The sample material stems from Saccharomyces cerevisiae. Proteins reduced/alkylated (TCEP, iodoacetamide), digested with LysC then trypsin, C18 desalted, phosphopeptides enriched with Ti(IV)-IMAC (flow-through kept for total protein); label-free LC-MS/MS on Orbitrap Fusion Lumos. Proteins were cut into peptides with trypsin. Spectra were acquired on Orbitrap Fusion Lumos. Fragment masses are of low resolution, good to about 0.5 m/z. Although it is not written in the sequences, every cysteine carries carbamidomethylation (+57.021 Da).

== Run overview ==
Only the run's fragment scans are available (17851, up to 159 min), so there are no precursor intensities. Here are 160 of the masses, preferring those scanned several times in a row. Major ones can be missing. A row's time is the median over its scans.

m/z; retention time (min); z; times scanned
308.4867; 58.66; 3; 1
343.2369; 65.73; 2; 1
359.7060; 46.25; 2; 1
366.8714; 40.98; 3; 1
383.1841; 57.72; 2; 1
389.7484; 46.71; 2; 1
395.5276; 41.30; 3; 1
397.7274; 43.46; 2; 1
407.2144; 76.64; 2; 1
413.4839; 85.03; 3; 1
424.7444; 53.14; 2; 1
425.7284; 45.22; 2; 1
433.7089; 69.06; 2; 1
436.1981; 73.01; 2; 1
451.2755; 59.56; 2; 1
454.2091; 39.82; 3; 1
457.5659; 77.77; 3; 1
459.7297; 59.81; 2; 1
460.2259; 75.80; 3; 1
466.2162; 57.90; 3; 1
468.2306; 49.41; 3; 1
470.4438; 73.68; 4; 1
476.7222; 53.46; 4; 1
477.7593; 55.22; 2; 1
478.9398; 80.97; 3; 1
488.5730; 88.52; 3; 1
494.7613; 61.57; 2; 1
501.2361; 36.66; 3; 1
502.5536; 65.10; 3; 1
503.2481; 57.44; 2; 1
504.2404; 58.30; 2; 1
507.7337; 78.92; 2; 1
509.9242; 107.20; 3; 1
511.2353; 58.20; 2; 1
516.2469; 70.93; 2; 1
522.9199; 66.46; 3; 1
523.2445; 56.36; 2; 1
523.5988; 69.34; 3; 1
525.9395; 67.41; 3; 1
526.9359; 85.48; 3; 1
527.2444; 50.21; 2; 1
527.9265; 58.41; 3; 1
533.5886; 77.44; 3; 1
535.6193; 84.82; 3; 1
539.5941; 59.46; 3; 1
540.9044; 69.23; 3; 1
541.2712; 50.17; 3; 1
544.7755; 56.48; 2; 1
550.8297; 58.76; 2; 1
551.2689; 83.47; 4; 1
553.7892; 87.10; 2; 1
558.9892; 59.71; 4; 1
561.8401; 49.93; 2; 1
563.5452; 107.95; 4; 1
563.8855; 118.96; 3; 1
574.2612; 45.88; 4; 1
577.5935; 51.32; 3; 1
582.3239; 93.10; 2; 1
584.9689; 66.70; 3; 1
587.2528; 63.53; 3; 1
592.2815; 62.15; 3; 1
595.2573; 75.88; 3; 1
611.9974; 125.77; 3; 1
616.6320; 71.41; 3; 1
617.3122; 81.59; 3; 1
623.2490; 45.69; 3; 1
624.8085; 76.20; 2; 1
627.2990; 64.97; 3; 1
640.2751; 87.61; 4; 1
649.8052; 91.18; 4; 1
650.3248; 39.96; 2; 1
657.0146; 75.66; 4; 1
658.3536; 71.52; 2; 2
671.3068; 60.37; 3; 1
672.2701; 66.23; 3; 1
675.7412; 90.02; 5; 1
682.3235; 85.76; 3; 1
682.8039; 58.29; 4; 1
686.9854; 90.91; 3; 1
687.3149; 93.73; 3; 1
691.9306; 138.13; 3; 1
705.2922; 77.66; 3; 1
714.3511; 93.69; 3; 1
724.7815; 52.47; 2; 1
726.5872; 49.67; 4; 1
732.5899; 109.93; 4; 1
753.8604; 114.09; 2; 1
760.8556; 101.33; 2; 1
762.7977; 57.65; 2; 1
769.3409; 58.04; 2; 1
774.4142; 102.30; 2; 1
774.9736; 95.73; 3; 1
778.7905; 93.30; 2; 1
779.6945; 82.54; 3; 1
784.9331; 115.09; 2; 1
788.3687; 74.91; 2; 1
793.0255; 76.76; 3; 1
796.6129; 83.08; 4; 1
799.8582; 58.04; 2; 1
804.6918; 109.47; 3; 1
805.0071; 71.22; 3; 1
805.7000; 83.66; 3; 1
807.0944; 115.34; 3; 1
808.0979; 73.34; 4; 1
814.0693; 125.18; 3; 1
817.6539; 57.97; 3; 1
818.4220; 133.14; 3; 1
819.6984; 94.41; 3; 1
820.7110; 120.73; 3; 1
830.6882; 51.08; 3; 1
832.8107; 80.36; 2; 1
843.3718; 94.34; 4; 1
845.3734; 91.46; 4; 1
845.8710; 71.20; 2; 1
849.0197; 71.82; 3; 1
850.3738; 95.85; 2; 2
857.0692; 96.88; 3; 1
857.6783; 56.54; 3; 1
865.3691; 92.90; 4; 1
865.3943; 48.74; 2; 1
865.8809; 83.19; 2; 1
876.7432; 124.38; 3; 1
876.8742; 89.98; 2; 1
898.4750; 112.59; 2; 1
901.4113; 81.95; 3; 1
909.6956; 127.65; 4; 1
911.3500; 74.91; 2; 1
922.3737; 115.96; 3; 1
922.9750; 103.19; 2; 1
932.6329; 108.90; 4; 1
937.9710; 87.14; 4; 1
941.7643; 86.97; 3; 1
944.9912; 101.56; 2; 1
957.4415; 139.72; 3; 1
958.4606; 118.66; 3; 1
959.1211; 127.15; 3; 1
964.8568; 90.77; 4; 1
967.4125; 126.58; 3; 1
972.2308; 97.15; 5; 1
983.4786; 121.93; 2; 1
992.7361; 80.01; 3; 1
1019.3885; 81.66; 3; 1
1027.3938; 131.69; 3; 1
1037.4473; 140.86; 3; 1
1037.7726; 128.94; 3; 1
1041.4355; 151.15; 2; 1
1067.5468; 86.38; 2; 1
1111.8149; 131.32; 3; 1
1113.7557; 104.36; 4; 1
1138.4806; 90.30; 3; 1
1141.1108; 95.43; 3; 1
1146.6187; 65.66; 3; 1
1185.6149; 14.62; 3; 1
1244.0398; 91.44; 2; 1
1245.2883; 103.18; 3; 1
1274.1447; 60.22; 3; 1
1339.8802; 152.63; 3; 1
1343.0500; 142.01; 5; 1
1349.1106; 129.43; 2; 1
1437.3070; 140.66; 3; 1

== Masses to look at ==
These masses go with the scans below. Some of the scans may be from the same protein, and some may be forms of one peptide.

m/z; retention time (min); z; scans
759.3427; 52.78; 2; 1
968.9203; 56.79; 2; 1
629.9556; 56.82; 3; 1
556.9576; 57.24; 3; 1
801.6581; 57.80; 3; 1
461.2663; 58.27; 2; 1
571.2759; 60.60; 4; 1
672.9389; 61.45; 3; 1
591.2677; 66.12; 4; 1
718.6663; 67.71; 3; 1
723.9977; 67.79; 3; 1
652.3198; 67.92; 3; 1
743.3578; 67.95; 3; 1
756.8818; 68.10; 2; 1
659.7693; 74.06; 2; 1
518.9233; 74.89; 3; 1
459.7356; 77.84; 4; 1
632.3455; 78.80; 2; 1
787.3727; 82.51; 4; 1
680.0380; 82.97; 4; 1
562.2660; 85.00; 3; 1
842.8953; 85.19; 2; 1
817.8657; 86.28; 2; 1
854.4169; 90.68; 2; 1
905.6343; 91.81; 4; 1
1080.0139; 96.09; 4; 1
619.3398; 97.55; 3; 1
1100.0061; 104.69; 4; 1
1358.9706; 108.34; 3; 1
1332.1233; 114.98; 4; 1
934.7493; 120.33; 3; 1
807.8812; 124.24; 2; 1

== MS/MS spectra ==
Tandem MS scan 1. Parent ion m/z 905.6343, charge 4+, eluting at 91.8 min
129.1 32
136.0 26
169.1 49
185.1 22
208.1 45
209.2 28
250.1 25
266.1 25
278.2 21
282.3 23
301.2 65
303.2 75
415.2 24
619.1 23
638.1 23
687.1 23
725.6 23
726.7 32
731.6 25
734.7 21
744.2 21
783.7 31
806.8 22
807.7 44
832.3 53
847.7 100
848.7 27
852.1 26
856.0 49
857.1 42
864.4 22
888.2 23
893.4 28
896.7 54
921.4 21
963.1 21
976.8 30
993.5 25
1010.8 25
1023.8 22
What it could be: no reliable match

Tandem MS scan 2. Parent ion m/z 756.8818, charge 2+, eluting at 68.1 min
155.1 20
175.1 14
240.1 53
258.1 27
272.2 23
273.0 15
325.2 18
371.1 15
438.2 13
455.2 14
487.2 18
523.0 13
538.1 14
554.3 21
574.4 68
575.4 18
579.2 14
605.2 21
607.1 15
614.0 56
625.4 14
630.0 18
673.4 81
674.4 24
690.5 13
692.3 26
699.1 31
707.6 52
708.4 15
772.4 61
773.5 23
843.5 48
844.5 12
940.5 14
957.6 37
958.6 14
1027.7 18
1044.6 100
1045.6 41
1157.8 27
What it could be:
- STS(ph)ISNAVVSSKPR, probability 65%
- S(ph)TSISNAVVSSKPR, probability 20%
- ST(ph)SISNAVVSSKPR, probability 15%
From: GLC7-interacting protein 3 (GIP3, Q03016)
Assigned peaks, taking the likeliest candidate: 175.1 -> y1; 258.1 -> b3-H3PO4; 272.2 -> y2; 371.1 -> b4-H3PO4; 487.2 -> y4; 523.0 -> y10 2+; 538.1 -> b5-H2O; 574.4 -> y5; 575.4 -> y5 isotope; 579.2 -> y11 2+; 614.0 -> y12-H3PO4 2+; 673.4 -> y6; 674.4 -> y6 isotope; 707.6 -> precursor-H3PO4 2+; 772.4 -> y7; 773.5 -> y7 isotope; 843.5 -> y8; 844.5 -> y8 isotope; 940.5 -> y9-NH3; 957.6 -> y9; 958.6 -> y9 isotope; 1044.6 -> y10; 1045.6 -> y10 isotope; 1157.8 -> y11

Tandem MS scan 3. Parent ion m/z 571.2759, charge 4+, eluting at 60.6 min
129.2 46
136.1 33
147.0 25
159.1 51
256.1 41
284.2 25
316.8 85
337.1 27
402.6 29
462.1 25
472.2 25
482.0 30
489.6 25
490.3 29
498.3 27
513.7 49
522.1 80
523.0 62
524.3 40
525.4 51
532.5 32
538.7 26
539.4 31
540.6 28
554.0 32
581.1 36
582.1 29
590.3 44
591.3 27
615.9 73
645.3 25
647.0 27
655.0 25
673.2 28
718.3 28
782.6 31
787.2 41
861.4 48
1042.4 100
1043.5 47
What it could be:
- KRSST(ph)PQISNIESTGSGGMHK, probability 45%
- KRSS(ph)TPQISNIESTGSGGMHK, probability 25%
- KRS(ph)STPQISNIESTGSGGMHK, probability 25%
- KRSSTPQIS(ph)NIESTGSGGMHK, probability 5%
From: Transposon Ty1-DR6 Gag-Pol polyprotein (TY1B-DR6, P0C2I3) (or a close relative)
Assigned peaks, taking the likeliest candidate: 129.2 -> y1-H2O; 147.0 -> y1; 284.2 -> y2; 337.1 -> y7 2+; 472.2 -> y4; 489.6 -> b8 2+; 590.3 -> b10 2+; 647.0 -> b11 2+; 673.2 -> y7; 861.4 -> y9

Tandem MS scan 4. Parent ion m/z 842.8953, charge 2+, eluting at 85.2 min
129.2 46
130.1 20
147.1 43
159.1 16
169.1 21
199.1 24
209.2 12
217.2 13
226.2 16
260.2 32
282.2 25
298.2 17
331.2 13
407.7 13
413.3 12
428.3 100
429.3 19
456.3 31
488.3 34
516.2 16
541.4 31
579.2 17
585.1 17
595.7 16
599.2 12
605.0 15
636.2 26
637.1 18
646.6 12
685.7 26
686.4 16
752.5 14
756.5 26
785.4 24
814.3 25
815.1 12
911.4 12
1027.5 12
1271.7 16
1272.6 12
What it could be:
- ESVDSS(ph)EDSKLPALK, probability 55%
- ESVDS(ph)SEDSKLPALK, probability 40%
From: GLC7-interacting protein 3 (GIP3, Q03016)
Assigned peaks, taking the likeliest candidate: 129.2 -> y1-H2O; 147.1 -> y1; 199.1 -> b2-H2O; 217.2 -> b2; 260.2 -> y2; 298.2 -> b3-H2O; 331.2 -> y3; 413.3 -> b4-H2O; 428.3 -> y4; 429.3 -> y4 isotope; 541.4 -> y5; 756.5 -> y7; 814.3 -> b7; 815.1 -> b7 isotope; 911.4 -> b8-H2O; 1271.7 -> y12-H3PO4; 1272.6 -> y12-H3PO4 isotope

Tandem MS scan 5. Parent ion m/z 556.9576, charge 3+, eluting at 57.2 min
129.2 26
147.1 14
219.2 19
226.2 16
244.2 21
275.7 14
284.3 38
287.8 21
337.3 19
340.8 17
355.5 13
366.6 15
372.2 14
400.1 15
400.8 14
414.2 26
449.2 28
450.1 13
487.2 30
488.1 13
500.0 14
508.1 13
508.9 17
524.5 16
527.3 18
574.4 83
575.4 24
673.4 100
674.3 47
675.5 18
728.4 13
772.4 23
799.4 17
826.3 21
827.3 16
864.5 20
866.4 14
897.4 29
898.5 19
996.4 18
What it could be:
- RSTS(ph)ISNAVVSSKPR, probability 35%
- RS(ph)TSISNAVVSSKPR, probability 35%
- RST(ph)SISNAVVSSKPR, probability 15%
- RSTSIS(ph)NAVVSSKPR, probability 10%
From: GLC7-interacting protein 3 (GIP3, Q03016)
Assigned peaks, taking the likeliest candidate: 129.2 -> a1; 226.2 -> b2-H2O; 244.2 -> b2; 287.8 -> y5 2+; 337.3 -> y6 2+; 400.1 -> y3 or b8-H3PO4 2+; 449.2 -> b8 2+; 487.2 -> y4; 488.1 -> y4 isotope; 524.5 -> precursor-H3PO4 3+; 527.3 -> b5-H3PO4; 574.4 -> y5; 575.4 -> y5 isotope; 673.4 -> y6; 674.3 -> y6 isotope; 728.4 -> b7-H3PO4; 772.4 -> y7; 799.4 -> b8-H3PO4; 826.3 -> b7; 897.4 -> b8; 996.4 -> b9

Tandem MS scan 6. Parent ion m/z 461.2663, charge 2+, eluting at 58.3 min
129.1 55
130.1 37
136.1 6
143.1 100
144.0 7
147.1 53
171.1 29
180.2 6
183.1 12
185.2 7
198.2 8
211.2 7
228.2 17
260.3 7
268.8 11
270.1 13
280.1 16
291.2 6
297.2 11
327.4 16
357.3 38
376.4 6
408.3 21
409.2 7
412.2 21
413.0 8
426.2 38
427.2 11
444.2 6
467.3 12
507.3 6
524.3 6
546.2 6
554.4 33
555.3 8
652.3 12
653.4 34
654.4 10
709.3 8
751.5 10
What it could be:
- GLVKS(ph)PIK, probability 99%
From: Alcohol dehydrogenase 1 (ADH1, P00330) (or a close relative)
Assigned peaks: 129.1 -> y1-H2O; 143.1 -> a2; 147.1 -> y1; 171.1 -> b2; 260.3 -> y2; 270.1 -> b3; 327.4 -> y6-H3PO4 2+; 357.3 -> y3; 376.4 -> y6 2+; 412.2 -> precursor-H3PO4 2+; 426.2 -> y4-H3PO4; 427.2 -> y4-H3PO4 isotope; 467.3 -> b5-H3PO4; 507.3 -> y4-NH3; 524.3 -> y4; 554.4 -> y5-H3PO4; 555.3 -> y5-H3PO4 isotope; 652.3 -> y5; 653.4 -> y6-H3PO4; 654.4 -> y6-H3PO4 isotope; 751.5 -> y6

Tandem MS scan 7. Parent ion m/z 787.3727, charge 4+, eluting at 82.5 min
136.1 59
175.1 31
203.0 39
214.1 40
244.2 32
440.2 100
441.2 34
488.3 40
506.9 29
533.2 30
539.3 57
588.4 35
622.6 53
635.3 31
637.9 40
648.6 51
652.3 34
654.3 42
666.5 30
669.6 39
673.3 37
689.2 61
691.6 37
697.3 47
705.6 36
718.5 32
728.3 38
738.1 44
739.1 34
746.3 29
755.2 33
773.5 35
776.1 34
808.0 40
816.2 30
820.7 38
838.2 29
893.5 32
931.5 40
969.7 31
What it could be:
- FM(ox)QQPQPEHMYPVNQSNT(ph)PQKVPPAR via the M+1 peak, probability 45%
- something unlisted, probability 55%
From: Protein WHI3 (WHI3, P34761), if the peptide is right
Assigned peaks: 136.1 -> Imm-Y; 175.1 -> y1; 440.2 -> y4; 441.2 -> y4 isotope; 533.2 -> b4-H2O; 539.3 -> y5; 776.1 -> b6

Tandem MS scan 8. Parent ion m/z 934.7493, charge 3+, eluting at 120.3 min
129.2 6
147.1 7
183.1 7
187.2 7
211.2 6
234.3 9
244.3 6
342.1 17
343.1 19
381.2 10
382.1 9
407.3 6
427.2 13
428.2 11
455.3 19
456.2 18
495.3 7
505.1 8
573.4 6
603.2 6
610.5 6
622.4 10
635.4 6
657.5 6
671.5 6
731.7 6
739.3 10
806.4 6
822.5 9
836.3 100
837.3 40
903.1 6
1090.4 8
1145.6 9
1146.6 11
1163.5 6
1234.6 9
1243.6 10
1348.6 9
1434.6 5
What it could be:
- RNDGNTSASDTDNIPLLT(ph)PINS(ph)GNR, probability 90%
From: GLC7-interacting protein 3 (GIP3, Q03016)
Assigned peaks: 129.2 -> a1; 495.3 -> y4-H2O; 622.4 -> y11-H3PO4 2+; 671.5 -> y11 2+; 731.7 -> b14 2+; 739.3 -> y7-H3PO4; 836.3 -> b16 2+; 1145.6 -> b21 2+; 1146.6 -> y10-H3PO4; 1234.6 -> b12; 1243.6 -> y11-H3PO4; 1348.6 -> b13

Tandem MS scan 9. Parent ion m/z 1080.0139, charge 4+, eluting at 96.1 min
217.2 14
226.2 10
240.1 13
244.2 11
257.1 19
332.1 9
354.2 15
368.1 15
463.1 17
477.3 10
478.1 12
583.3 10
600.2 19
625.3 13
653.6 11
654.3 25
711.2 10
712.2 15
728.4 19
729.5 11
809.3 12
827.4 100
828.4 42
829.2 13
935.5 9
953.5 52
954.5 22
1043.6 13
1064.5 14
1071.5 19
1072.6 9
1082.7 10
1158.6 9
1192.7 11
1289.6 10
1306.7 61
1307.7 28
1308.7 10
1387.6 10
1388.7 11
What it could be:
- SRFSFSDPFSNDSPLSQQQSQQQQQQPQQPQQHSTQK, probability 90%
From: Protein WHI3 (WHI3, P34761)
Assigned peaks: 226.2 -> b2-H2O; 244.2 -> b2; 257.1 -> y2-H2O; 463.1 -> y4; 477.3 -> y8 2+; 478.1 -> b4; 583.3 -> y5-NH3; 600.2 -> y5; 625.3 -> b5; 712.2 -> b6; 728.4 -> y6; 729.5 -> y6 isotope; 809.3 -> b7-H2O; 827.4 -> b7; 828.4 -> b7 isotope; 935.5 -> y8-H2O; 953.5 -> y8; 954.5 -> y8 isotope; 1043.6 -> a9; 1064.5 -> y9-NH3; 1071.5 -> b9; 1072.6 -> b9 isotope; 1158.6 -> b10; 1289.6 -> y11-NH3; 1306.7 -> y11; 1307.7 -> y11 isotope; 1387.6 -> b12

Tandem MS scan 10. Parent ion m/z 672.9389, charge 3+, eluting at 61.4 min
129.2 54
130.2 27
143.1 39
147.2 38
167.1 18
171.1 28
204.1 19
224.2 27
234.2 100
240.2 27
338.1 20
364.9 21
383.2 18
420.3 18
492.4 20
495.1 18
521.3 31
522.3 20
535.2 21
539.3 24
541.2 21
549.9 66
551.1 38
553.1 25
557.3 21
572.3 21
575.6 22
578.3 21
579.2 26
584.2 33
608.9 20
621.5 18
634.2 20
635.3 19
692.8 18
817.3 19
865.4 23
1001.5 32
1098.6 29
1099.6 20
What it could be:
- AVS(ph)PTDST(ph)PPSTHTEDSK, probability 50%
- AVS(ph)PTDS(ph)TPPSTHTEDSK, probability 40%
- AVS(ph)PT(ph)DSTPPSTHTEDSK, probability 10%
From: Transposon Ty1-DR6 Gag-Pol polyprotein (TY1B-DR6, P0C2I3) (or a close relative)
Assigned peaks, taking the likeliest candidate: 129.2 -> y1-H2O; 143.1 -> a2; 147.2 -> y1; 171.1 -> b2; 234.2 -> y2; 240.2 -> b3-H3PO4; 338.1 -> b3; 492.4 -> y9-H2O 2+; 549.9 -> y10 2+; 557.3 -> b10 2+; 579.2 -> y5; 817.3 -> y7; 1001.5 -> y9; 1098.6 -> y10; 1099.6 -> y10 isotope

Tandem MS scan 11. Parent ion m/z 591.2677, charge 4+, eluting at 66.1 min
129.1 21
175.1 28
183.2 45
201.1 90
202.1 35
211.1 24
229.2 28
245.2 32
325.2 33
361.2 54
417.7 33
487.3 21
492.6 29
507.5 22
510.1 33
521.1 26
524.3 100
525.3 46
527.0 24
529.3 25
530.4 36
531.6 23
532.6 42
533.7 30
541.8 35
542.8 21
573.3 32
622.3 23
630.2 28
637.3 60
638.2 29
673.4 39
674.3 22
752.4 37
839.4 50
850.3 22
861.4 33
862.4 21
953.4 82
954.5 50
What it could be:
- KRSS(ph)T(ph)PQISNIESTGSGGMHK, probability 25%
- KRS(ph)ST(ph)PQISNIESTGSGGMHK, probability 20%
- KRS(ph)S(ph)TPQISNIESTGSGGMHK, probability 15%
- KRSST(ph)PQIS(ph)NIESTGSGGMHK, probability 15%
- something unlisted, probability 25%
From: Transposon Ty1-DR6 Gag-Pol polyprotein (TY1B-DR6, P0C2I3) (or a close relative), if the peptide is right
Assigned peaks, taking the likeliest candidate: 129.1 -> y1-H2O; 524.3 -> b9-H3PO4 2+; 529.3 -> y5; 573.3 -> b9 2+; 622.3 -> b5-H3PO4; 630.2 -> b10 2+; 673.4 -> y7; 674.3 -> y7 isotope; 861.4 -> y9; 862.4 -> y9 isotope

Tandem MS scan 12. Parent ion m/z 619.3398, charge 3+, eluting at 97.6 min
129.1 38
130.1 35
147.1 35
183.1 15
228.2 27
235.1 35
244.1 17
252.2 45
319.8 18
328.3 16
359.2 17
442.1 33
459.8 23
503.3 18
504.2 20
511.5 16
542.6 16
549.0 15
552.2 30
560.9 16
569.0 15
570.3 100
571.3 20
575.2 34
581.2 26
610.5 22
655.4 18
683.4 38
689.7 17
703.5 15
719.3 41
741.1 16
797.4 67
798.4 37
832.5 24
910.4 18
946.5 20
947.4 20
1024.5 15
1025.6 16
What it could be:
- ARVDQLNLNLTDDQIK, probability 99%
From: Homocitrate synthase, cytosolic isozyme (LYS20, P48570)
Assigned peaks: 129.1 -> y1-H2O; 147.1 -> y1; 228.2 -> b2; 252.2 -> y4 2+; 442.1 -> b4; 503.3 -> y4; 552.2 -> b5-H2O; 570.3 -> b5; 571.3 -> b5 isotope; 655.4 -> a6; 683.4 -> b6; 719.3 -> y6; 797.4 -> b7; 798.4 -> b7 isotope; 832.5 -> y7; 910.4 -> b8; 946.5 -> y8; 1024.5 -> b9

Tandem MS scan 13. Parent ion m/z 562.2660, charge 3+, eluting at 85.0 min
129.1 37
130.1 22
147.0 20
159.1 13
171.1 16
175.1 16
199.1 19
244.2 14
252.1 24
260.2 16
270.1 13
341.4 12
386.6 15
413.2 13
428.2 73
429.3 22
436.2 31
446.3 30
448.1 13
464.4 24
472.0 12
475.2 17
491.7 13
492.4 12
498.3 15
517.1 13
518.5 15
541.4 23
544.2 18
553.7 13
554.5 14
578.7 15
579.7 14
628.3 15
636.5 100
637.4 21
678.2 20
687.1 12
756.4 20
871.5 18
What it could be:
- ESVDS(ph)SEDSKLPALK, probability 80%
- ESVDSS(ph)EDSKLPALK, probability 15%
- ES(ph)VDSSEDSKLPALK, probability 5%
From: GLC7-interacting protein 3 (GIP3, Q03016)
Assigned peaks, taking the likeliest candidate: 129.1 -> y1-H2O; 147.0 -> y1; 199.1 -> b2-H2O; 260.2 -> y2; 413.2 -> b4-H2O; 428.2 -> y4; 429.3 -> y4 isotope; 436.2 -> y8 2+; 541.4 -> y5; 544.2 -> y10 2+; 628.3 -> y11 2+; 636.5 -> y12-H3PO4 2+; 756.4 -> y7; 871.5 -> y8

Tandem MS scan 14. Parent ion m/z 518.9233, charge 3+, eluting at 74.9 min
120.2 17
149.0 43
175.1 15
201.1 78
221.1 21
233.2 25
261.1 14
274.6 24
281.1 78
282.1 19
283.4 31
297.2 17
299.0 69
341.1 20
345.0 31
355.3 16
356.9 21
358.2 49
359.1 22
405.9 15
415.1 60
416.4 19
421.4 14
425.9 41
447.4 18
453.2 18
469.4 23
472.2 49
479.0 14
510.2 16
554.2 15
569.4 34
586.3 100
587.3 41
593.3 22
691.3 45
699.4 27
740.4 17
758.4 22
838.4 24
What it could be:
- RIS(ph)NGTFINGGPGGK, probability 98%
From: Protein SLG1 (SLG1, P54867)
Assigned peaks: 120.2 -> Imm-F; 261.1 -> y3; 355.3 -> b6 2+; 358.2 -> y4; 415.1 -> y5; 453.2 -> b4-H3PO4; 472.2 -> y6; 510.2 -> b5-H3PO4; 586.3 -> y7; 587.3 -> y7 isotope; 699.4 -> y8; 758.4 -> b7-H3PO4

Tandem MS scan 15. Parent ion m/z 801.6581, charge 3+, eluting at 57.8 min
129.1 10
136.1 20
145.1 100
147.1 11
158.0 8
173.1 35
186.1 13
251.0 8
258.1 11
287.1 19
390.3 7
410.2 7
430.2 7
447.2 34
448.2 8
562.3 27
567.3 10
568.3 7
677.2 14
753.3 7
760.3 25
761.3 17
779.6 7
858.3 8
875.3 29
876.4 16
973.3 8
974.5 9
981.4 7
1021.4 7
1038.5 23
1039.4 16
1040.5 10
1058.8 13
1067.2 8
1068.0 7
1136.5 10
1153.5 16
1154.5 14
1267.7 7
What it could be:
- TANANQTHSNIDYDT(ph)DDGNEK, probability 99%
From: Bud site selection protein 22 (BUD22, Q04347)
Assigned peaks: 129.1 -> y1-H2O; 136.1 -> Imm-Y; 145.1 -> a2; 147.1 -> y1; 173.1 -> b2; 258.1 -> y2-H2O; 287.1 -> b3; 390.3 -> y3; 430.2 -> y4-NH3; 447.2 -> y4; 448.2 -> y4 isotope; 562.3 -> y5; 677.2 -> y6; 760.3 -> y7-H3PO4; 858.3 -> y7; 875.3 -> y8-H3PO4; 876.4 -> y8-H3PO4 isotope; 973.3 -> y8; 974.5 -> y17-H3PO4 2+; 1021.4 -> b10-H2O; 1038.5 -> y9-H3PO4; 1058.8 -> y18 2+; 1067.2 -> y19-H3PO4 2+; 1136.5 -> y9; 1267.7 -> b12

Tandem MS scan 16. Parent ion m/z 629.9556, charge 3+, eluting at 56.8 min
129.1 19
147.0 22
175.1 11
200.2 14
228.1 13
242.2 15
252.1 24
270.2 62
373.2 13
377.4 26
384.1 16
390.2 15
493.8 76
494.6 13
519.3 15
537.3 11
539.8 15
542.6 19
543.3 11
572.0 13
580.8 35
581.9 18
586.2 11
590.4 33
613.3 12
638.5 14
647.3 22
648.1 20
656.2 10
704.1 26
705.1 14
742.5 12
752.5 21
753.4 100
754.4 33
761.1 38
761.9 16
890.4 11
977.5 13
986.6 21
What it could be:
- S(ph)SLNLNTTSHPHEASGR, probability 55%
- SS(ph)LNLNTTSHPHEASGR, probability 45%
From: Protein WHI3 (WHI3, P34761)
Assigned peaks, taking the likeliest candidate: 175.1 -> y1; 270.2 -> b3-H3PO4; 373.2 -> y4-NH3; 377.4 -> y7 2+; 384.1 -> b4-H3PO4; 390.2 -> y4; 519.3 -> y5; 539.8 -> y10 2+; 590.4 -> y11 2+; 638.5 -> y12-H2O 2+ or y6-H2O; 647.3 -> y12 2+; 656.2 -> y6; 704.1 -> y13 2+; 753.4 -> y7; 754.4 -> y7 isotope; 761.1 -> y14 2+; 890.4 -> y8; 977.5 -> y9

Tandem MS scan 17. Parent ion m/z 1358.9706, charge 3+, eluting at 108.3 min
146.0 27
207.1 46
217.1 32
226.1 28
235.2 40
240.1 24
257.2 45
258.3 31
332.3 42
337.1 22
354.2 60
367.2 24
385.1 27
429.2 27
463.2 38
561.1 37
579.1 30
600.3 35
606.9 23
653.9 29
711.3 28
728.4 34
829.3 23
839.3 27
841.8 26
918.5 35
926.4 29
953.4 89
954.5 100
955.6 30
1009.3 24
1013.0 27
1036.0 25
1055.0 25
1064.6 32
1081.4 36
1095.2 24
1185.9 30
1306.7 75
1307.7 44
What it could be:
- FSFSDPFSNDSPLSQQQSQQQQQQPQQPQQHSTQK via the M+1 peak, probability 55%
- something unlisted, probability 45%
From: Protein WHI3 (WHI3, P34761), if the peptide is right
Assigned peaks: 207.1 -> a2; 217.1 -> b2-H2O; 235.2 -> b2 or b4 2+; 257.2 -> y2-H2O; 354.2 -> a3; 429.2 -> y7 2+; 463.2 -> y4; 600.3 -> y5; 653.9 -> y11 2+; 711.3 -> y6-NH3; 728.4 -> y6; 839.3 -> y7-NH3; 953.4 -> y8; 1064.6 -> b19 2+; 1081.4 -> y18 2+ or y9; 1306.7 -> y11; 1307.7 -> y11 isotope

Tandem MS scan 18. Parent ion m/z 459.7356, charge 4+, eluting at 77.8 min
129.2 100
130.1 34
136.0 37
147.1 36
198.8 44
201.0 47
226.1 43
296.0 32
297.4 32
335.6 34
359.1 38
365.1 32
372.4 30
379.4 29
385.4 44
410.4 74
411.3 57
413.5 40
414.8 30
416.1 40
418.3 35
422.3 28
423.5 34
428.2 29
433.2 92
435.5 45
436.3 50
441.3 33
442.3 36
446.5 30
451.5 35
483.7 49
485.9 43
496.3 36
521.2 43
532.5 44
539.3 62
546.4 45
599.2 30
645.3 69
What it could be:
- NFHAEVS(ph)TPQVLSAKK, probability 50%
- NFHAEVST(ph)PQVLSAKK, probability 45%
From: Homocitrate synthase, cytosolic isozyme (LYS20, P48570)
Assigned peaks, taking the likeliest candidate: 147.1 -> y1; 433.2 -> y4; 435.5 -> precursor-H3PO4 4+; 483.7 -> b8 2+; 532.5 -> b9 2+; 546.4 -> y5; 599.2 -> b5; 645.3 -> y6

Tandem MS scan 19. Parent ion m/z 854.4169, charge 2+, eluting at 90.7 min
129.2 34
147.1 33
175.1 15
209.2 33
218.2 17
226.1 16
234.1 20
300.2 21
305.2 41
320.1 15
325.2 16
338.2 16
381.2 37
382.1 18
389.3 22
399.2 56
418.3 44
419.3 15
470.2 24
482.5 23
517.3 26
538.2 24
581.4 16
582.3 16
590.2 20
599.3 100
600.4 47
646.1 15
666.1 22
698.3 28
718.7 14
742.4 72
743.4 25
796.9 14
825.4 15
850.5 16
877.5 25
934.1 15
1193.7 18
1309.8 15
What it could be:
- NFHAEVST(ph)PQVLSAK, probability 65%
- NFHAEVS(ph)TPQVLSAK, probability 35%
From: Homocitrate synthase, cytosolic isozyme (LYS20, P48570)
Assigned peaks, taking the likeliest candidate: 129.2 -> y1-H2O; 147.1 -> y1; 218.2 -> y2; 234.1 -> a2; 305.2 -> y3; 381.2 -> b3-H2O; 399.2 -> b3; 418.3 -> y4; 419.3 -> y4 isotope; 470.2 -> b4; 517.3 -> y5; 582.3 -> b5-NH3; 599.3 -> b5; 600.4 -> b5 isotope; 698.3 -> b6; 742.4 -> y7; 743.4 -> y7 isotope; 825.4 -> y8-H3PO4; 1309.8 -> y12

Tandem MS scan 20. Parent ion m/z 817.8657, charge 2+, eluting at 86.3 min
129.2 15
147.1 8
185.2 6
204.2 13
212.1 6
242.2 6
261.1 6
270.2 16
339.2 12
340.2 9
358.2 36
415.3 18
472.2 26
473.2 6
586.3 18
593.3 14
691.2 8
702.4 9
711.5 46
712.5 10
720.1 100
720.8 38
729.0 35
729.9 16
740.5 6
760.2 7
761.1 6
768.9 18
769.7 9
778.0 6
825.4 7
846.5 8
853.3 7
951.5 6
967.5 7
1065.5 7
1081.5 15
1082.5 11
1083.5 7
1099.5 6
Relative to scan 14, this peptide measures about 79.97 Da heavier. Shared peaks include that scan's y3, y4, y5, y6 and y7.
What it could be:
- RIS(ph)NGT(ph)FINGGPGGK, probability 99%
From: Protein SLG1 (SLG1, P54867)
Assigned peaks: 129.2 -> a1 or y1-H2O; 147.1 -> y1; 204.2 -> y2; 242.2 -> a2; 261.1 -> y3; 270.2 -> b2; 339.2 -> b3-H3PO4; 358.2 -> y4; 415.3 -> y5; 472.2 -> y6; 473.2 -> y6 isotope; 586.3 -> y7; 691.2 -> b6-H3PO4; 768.9 -> precursor-H3PO4 2+; 846.5 -> y9; 951.5 -> b8-H3PO4; 1065.5 -> b9-H3PO4

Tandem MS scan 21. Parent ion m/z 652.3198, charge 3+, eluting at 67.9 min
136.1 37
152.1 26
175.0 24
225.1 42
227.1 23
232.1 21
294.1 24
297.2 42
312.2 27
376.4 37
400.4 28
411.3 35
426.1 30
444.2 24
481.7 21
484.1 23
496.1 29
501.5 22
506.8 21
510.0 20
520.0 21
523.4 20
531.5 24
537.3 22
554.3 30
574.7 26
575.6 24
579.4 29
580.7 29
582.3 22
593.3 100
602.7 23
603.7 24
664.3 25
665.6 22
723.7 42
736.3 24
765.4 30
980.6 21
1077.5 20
What it could be:
- T(ph)ESVKPEPEITAPPHSR, probability 70%
- TES(ph)VKPEPEITAPPHSR, probability 30%
From: Quinidine resistance protein 2 (QDR2, P40474)
Assigned peaks, taking the likeliest candidate: 175.0 -> y1; 297.2 -> y5 2+; 426.1 -> b7 2+ or b8-H3PO4 2+; 444.2 -> y12 3+; 496.1 -> y4; 520.0 -> y14 3+; 593.3 -> y5; 664.3 -> y6; 765.4 -> y7; 1077.5 -> b9

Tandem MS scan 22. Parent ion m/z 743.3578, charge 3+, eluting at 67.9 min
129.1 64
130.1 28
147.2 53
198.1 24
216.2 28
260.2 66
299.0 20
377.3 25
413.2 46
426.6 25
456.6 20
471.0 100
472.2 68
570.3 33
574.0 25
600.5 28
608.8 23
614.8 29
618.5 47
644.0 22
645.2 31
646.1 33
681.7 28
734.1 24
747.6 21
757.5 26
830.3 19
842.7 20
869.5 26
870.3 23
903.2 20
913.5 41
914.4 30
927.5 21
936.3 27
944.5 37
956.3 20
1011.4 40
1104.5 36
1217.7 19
What it could be:
- ARS(ph)SSVSNAALCNTEKPDLK, probability 45%
- ARSS(ph)SVSNAALCNTEKPDLK, probability 40%
- ARSSS(ph)VSNAALCNTEKPDLK, probability 5%
From: GLC7-interacting protein 3 (GIP3, Q03016)
Assigned peaks, taking the likeliest candidate: 129.1 -> y1-H2O; 147.2 -> y1; 198.1 -> b3 2+; 260.2 -> y2; 471.0 -> b9 2+; 472.2 -> y4; 570.3 -> b6-H3PO4; 600.5 -> y10-H2O 2+ or y5; 645.2 -> y11 2+; 913.5 -> b10-H3PO4; 914.4 -> b10-H3PO4 isotope; 927.5 -> b17 2+ or y8-NH3; 936.3 -> b18-H3PO4 2+; 944.5 -> y8; 1011.4 -> b10; 1104.5 -> y9; 1217.7 -> y10

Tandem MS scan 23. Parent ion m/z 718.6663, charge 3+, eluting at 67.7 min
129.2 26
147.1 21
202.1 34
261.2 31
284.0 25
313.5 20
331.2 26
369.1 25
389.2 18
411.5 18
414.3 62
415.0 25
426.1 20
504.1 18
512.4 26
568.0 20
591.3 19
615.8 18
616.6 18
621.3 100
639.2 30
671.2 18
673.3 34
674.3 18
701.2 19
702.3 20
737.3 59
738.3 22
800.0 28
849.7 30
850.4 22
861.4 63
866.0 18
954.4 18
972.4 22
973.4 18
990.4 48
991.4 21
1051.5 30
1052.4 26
What it could be:
- RSST(ph)PQISNIESTGSGGMHK, probability 75%
- RSS(ph)TPQISNIESTGSGGMHK, probability 10%
- RS(ph)STPQISNIESTGSGGMHK, probability 10%
From: Transposon Ty1-DR6 Gag-Pol polyprotein (TY1B-DR6, P0C2I3) (or a close relative)
Assigned peaks, taking the likeliest candidate: 129.2 -> a1 or y1-H2O; 147.1 -> y1; 284.0 -> y2; 331.2 -> b3; 369.1 -> b6 2+; 414.3 -> b4-H3PO4; 591.3 -> b5-H2O; 673.3 -> y7; 674.3 -> y7 isotope; 737.3 -> b6; 738.3 -> b6 isotope; 861.4 -> y9; 972.4 -> y10-H2O; 990.4 -> y10; 991.4 -> y10 isotope; 1051.5 -> b9

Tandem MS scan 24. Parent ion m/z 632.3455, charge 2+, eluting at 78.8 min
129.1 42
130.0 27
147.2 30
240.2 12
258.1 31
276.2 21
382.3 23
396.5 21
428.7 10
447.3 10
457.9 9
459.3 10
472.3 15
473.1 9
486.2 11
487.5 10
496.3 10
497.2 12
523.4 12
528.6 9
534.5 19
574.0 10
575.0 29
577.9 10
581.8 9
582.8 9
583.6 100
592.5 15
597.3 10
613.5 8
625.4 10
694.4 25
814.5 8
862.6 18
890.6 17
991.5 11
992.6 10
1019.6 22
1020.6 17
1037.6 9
What it could be:
- RILIES(ph)PVEK, probability 99%
From: Protein SPP41 (SPP41, P38904)
Assigned peaks: 129.1 -> a1; 147.2 -> y1; 258.1 -> y2-H2O; 276.2 -> y2; 472.3 -> y4; 496.3 -> b4; 583.6 -> precursor-H3PO4 2+; 625.4 -> b5; 694.4 -> b6-H3PO4; 890.6 -> b8-H3PO4; 1019.6 -> b9-H3PO4; 1020.6 -> b9-H3PO4 isotope

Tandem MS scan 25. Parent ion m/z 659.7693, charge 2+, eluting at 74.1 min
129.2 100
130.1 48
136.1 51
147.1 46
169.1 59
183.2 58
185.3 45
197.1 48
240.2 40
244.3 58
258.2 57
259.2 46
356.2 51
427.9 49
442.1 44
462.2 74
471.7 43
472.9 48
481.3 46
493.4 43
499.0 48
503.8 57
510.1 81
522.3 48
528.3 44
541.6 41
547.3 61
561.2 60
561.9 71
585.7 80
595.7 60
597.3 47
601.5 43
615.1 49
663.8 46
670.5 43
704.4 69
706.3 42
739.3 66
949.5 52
What it could be:
- DSS(ph)PINYGEEK, probability 70%
- DS(ph)SPINYGEEK, probability 20%
From: Protein CWH43 (CWH43, P25618)
Assigned peaks, taking the likeliest candidate: 129.2 -> y1-H2O; 136.1 -> Imm-Y; 147.1 -> y1; 462.2 -> y4; 739.3 -> y6; 949.5 -> y8

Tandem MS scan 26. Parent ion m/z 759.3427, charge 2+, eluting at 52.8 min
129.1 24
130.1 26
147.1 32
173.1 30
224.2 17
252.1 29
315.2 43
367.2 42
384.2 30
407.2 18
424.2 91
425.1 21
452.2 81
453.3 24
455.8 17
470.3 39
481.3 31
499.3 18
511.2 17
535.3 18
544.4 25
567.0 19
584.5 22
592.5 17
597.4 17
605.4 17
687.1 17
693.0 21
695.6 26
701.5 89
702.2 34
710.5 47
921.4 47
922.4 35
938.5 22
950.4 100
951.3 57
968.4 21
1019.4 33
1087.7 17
What it could be:
- SLNHPENEPS(ph)SVK, probability 65%
- SLNHPENEPSS(ph)VK, probability 25%
From: Superoxide dismutase 1 copper chaperone (CCS1, P40202)
Assigned peaks, taking the likeliest candidate: 129.1 -> y1-H2O; 130.1 -> y1-NH3; 147.1 -> y1; 173.1 -> a2; 315.2 -> b3; 424.2 -> a4; 452.2 -> b4; 453.3 -> b4 isotope; 499.3 -> y5-H3PO4; 544.4 -> b10-H3PO4 2+; 597.4 -> y5; 710.5 -> precursor-H3PO4 2+; 921.4 -> b8; 922.4 -> b8 isotope; 968.4 -> y9-H3PO4; 1087.7 -> b10-H3PO4

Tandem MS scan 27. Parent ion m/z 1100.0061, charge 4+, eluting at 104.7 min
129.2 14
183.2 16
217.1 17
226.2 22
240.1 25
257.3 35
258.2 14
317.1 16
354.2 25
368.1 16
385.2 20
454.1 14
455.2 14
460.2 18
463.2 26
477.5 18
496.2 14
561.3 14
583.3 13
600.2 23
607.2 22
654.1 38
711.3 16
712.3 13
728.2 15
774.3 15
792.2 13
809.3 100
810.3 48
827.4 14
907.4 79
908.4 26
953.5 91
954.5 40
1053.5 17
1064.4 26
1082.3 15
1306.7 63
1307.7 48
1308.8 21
What it could be:
- SRFS(ph)FSDPFSNDSPLSQQQSQQQQQQPQQPQQHSTQK, probability 40%
- SRFSFSDPFSNDS(ph)PLSQQQSQQQQQQPQQPQQHSTQK, probability 20%
- S(ph)RFSFSDPFSNDSPLSQQQSQQQQQQPQQPQQHSTQK, probability 15%
- SRFSFSDPFSNDSPLSQQQS(ph)QQQQQQPQQPQQHSTQK, probability 5%
- something unlisted, probability 20%
From: Protein WHI3 (WHI3, P34761), if the peptide is right
Assigned peaks, taking the likeliest candidate: 129.2 -> y1-H2O or y2-H2O 2+; 226.2 -> b2-H2O; 257.3 -> y2-H2O; 454.1 -> b7 2+ or b8-H3PO4 2+; 460.2 -> b4-H3PO4; 463.2 -> y4; 477.5 -> y8 2+; 583.3 -> y5-NH3; 600.2 -> y5; 607.2 -> b5-H3PO4; 654.1 -> y11 2+; 711.3 -> y6-NH3; 774.3 -> b6-H2O; 792.2 -> b6; 809.3 -> b7-H3PO4; 810.3 -> b7-H3PO4 isotope; 907.4 -> b7; 908.4 -> b7 isotope; 953.5 -> y8; 954.5 -> y8 isotope; 1053.5 -> b9-H3PO4; 1064.4 -> y9-NH3; 1306.7 -> y11; 1307.7 -> y11 isotope

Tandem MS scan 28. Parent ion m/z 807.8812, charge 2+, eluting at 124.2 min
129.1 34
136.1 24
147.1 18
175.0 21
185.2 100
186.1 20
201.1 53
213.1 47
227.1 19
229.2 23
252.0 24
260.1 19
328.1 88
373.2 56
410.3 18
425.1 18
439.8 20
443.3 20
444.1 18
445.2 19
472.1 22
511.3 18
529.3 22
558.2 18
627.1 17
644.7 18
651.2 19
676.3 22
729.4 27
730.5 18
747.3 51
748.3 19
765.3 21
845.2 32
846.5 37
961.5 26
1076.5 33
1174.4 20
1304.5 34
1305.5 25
What it could be:
- LVDIDDVAFSS(ph)PTR, probability 80%
- LVDIDDVAFS(ph)SPTR, probability 20%
From: Ubiquitin-like-specific protease 2 (ULP2, P40537)
Assigned peaks, taking the likeliest candidate: 175.0 -> y1; 185.2 -> a2; 213.1 -> b2; 328.1 -> b3; 373.2 -> y3; 529.3 -> y5-H3PO4; 627.1 -> y5; 644.7 -> y11 2+; 676.3 -> y6-H3PO4; 747.3 -> y7-H3PO4; 748.3 -> y7-H3PO4 isotope; 845.2 -> y7; 846.5 -> y8-H3PO4; 961.5 -> y9-H3PO4; 1076.5 -> y10-H3PO4; 1174.4 -> y10; 1304.5 -> y12-H3PO4; 1305.5 -> y12-H3PO4 isotope

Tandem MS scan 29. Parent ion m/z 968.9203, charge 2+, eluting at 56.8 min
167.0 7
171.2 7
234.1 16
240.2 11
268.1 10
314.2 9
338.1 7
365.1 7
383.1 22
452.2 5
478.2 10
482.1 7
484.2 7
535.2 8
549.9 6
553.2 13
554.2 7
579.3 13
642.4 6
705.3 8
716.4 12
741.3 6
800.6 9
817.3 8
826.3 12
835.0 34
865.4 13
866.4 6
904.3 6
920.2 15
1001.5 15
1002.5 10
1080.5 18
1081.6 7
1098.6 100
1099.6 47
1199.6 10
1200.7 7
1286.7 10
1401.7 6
What it could be:
- AVS(ph)PTDSTPPSTHTEDSK, probability 98%
From: Transposon Ty1-DR6 Gag-Pol polyprotein (TY1B-DR6, P0C2I3) (or a close relative)
Assigned peaks: 171.2 -> b2; 234.1 -> y2; 240.2 -> b3-H3PO4; 338.1 -> b3; 478.2 -> y4; 549.9 -> y10 2+; 553.2 -> b6-H3PO4; 579.3 -> y5; 716.4 -> y6; 741.3 -> b8-H3PO4; 800.6 -> y15 2+; 817.3 -> y7; 835.0 -> y16-H3PO4 2+; 904.3 -> y8; 920.2 -> precursor-H3PO4 2+; 1001.5 -> y9; 1002.5 -> y9 isotope; 1080.5 -> y10-H2O; 1098.6 -> y10; 1099.6 -> y10 isotope; 1199.6 -> y11; 1200.7 -> y11 isotope; 1286.7 -> y12; 1401.7 -> y13

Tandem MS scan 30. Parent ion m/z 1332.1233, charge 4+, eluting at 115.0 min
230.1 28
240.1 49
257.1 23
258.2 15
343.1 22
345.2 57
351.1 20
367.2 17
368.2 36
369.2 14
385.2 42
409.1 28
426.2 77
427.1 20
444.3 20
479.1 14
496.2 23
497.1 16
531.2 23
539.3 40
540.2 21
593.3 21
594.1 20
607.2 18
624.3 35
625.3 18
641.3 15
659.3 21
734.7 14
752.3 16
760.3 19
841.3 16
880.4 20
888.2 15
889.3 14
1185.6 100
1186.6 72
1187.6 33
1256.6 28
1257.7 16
What it could be: no confident match

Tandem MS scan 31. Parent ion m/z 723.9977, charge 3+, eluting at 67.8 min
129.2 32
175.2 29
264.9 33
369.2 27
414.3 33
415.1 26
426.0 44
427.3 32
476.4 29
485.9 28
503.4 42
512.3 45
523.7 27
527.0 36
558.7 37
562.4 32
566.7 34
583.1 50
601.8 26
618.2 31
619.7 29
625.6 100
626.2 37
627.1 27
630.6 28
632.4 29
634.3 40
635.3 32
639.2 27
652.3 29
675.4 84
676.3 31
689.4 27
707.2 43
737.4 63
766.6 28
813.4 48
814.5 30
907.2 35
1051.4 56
What it could be:
- RSST(ph)PQISNIESTGSGGM(ox)HK, probability 50%
- RSS(ph)TPQISNIESTGSGGM(ox)HK, probability 20%
- RS(ph)STPQISNIESTGSGGM(ox)HK, probability 20%
From: Transposon Ty1-DR6 Gag-Pol polyprotein (TY1B-DR6, P0C2I3) (or a close relative)
Assigned peaks, taking the likeliest candidate: 129.2 -> a1 or y1-H2O; 369.2 -> b6 2+; 414.3 -> b4-H3PO4 or y3-NH3; 426.0 -> b7 2+; 512.3 -> b4; 583.1 -> b10 2+; 632.4 -> y6; 675.4 -> b19 3+; 689.4 -> y7; 737.4 -> b6; 813.4 -> b15 2+; 1051.4 -> b9

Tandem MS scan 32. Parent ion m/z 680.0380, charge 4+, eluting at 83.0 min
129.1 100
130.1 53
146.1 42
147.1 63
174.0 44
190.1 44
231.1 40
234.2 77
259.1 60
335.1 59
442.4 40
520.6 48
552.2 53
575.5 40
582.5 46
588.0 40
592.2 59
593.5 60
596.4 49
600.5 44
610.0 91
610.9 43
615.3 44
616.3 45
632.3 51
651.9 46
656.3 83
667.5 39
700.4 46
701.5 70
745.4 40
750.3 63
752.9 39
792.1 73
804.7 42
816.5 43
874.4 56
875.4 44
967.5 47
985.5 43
What it could be:
- MESQQLS(ph)QHS(ph)PISHGSACASVTSK, probability 45%
- MES(ph)QQLSQHS(ph)PISHGSACASVTSK, probability 35%
- MES(ph)QQLS(ph)QHSPISHGSACASVTSK, probability 10%
From: Transposon Ty1-DR6 Gag-Pol polyprotein (TY1B-DR6, P0C2I3) (or a close relative)
Assigned peaks, taking the likeliest candidate: 129.1 -> y1-H2O; 147.1 -> y1; 234.2 -> y2; 335.1 -> y3; 575.5 -> b9 2+; 592.2 -> y6; 596.4 -> y12 2+; 610.0 -> b10-H3PO4 2+; 701.5 -> y14 2+; 967.5 -> y10

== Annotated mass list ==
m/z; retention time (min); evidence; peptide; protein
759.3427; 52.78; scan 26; SLNHPENEPS(ph)SVK (site uncertain); CCS1
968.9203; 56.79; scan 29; AVS(ph)PTDSTPPSTHTEDSK; TY1B-DR6 (or a close relative)
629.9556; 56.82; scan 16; S(ph)SLNLNTTSHPHEASGR (site uncertain); WHI3
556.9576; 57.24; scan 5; RSTS(ph)ISNAVVSSKPR (site uncertain); GIP3
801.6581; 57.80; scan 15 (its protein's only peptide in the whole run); TANANQTHSNIDYDT(ph)DDGNEK; BUD22 (rests on one peptide)
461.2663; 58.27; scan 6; GLVKS(ph)PIK; ADH1 (or a close relative)
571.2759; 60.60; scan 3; KRSST(ph)PQISNIESTGSGGMHK (site uncertain); TY1B-DR6 (or a close relative)
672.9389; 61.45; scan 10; AVS(ph)PTDST(ph)PPSTHTEDSK (site uncertain); TY1B-DR6 (or a close relative)
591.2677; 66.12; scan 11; KRSS(ph)T(ph)PQISNIESTGSGGMHK (only a guess); TY1B-DR6 (or a close relative), if the peptide is right
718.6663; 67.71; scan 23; RSST(ph)PQISNIESTGSGGMHK (site uncertain); TY1B-DR6 (or a close relative)
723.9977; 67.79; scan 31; RSST(ph)PQISNIESTGSGGM(ox)HK (site uncertain); TY1B-DR6 (or a close relative)
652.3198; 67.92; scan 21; T(ph)ESVKPEPEITAPPHSR (site uncertain); QDR2
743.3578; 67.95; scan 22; ARS(ph)SSVSNAALCNTEKPDLK (site uncertain); GIP3
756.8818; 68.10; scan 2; STS(ph)ISNAVVSSKPR (site uncertain); GIP3
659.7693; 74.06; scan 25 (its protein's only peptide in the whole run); DSS(ph)PINYGEEK (site uncertain); CWH43 (rests on one peptide)
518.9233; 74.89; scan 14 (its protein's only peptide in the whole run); RIS(ph)NGTFINGGPGGK; SLG1 (rests on one peptide)
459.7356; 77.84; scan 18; NFHAEVS(ph)TPQVLSAKK (site uncertain); LYS20
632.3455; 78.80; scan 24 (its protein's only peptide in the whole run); RILIES(ph)PVEK; SPP41 (rests on one peptide)
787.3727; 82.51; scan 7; FM(ox)QQPQPEHMYPVNQSNT(ph)PQKVPPAR via the M+1 peak (only a guess); WHI3, if the peptide is right
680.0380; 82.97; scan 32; MESQQLS(ph)QHS(ph)PISHGSACASVTSK (site uncertain); TY1B-DR6 (or a close relative)
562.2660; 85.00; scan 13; ESVDS(ph)SEDSKLPALK (site uncertain); GIP3
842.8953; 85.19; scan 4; ESVDSS(ph)EDSKLPALK (site uncertain); GIP3
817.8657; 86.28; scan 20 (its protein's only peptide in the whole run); RIS(ph)NGT(ph)FINGGPGGK; SLG1 (rests on one peptide)
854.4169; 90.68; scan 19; NFHAEVST(ph)PQVLSAK (site uncertain); LYS20
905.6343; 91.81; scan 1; unlabelled; -
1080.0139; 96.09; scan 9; SRFSFSDPFSNDSPLSQQQSQQQQQQPQQPQQHSTQK; WHI3
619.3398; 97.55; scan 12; ARVDQLNLNLTDDQIK; LYS20
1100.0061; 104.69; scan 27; SRFS(ph)FSDPFSNDSPLSQQQSQQQQQQPQQPQQHSTQK (only a guess); WHI3, if the peptide is right
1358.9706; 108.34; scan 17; FSFSDPFSNDSPLSQQQSQQQQQQPQQPQQHSTQK via the M+1 peak (uncertain); WHI3, if the peptide is right
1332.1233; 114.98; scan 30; unlabelled; -
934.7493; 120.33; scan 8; RNDGNTSASDTDNIPLLT(ph)PINS(ph)GNR; GIP3
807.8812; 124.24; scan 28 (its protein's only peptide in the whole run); LVDIDDVAFSS(ph)PTR (site uncertain); ULP2 (rests on one peptide)

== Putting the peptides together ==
- Scans 2, 4, 5, 8, 13 and 22: 5 peptides of GLC7-interacting protein 3 (GIP3, Q03016). These scans cover residues 62-106, 140-154 and 1024-1038 of its 1276 residues.
- Scans 3, 10, 23, 29, 31 and 32: 4 peptides of Transposon Ty1-DR6 Gag-Pol polyprotein (TY1B-DR6, P0C2I3). These scans cover residues 1-24, 958-975 and 1002-1022 of its 1755 residues. Each could also come from a close relative. Scan 11 may belong here too.
- Scans 9 and 16: 2 peptides of Protein WHI3 (WHI3, P34761). These scans cover residues 36-52 and 231-267 of its 661 residues. Scans 7, 17 and 27 may belong here too.
- Scans 12, 18 and 19: 3 peptides of Homocitrate synthase, cytosolic isozyme (LYS20, P48570). These scans cover residues 348-363 and 389-404 of its 428 residues.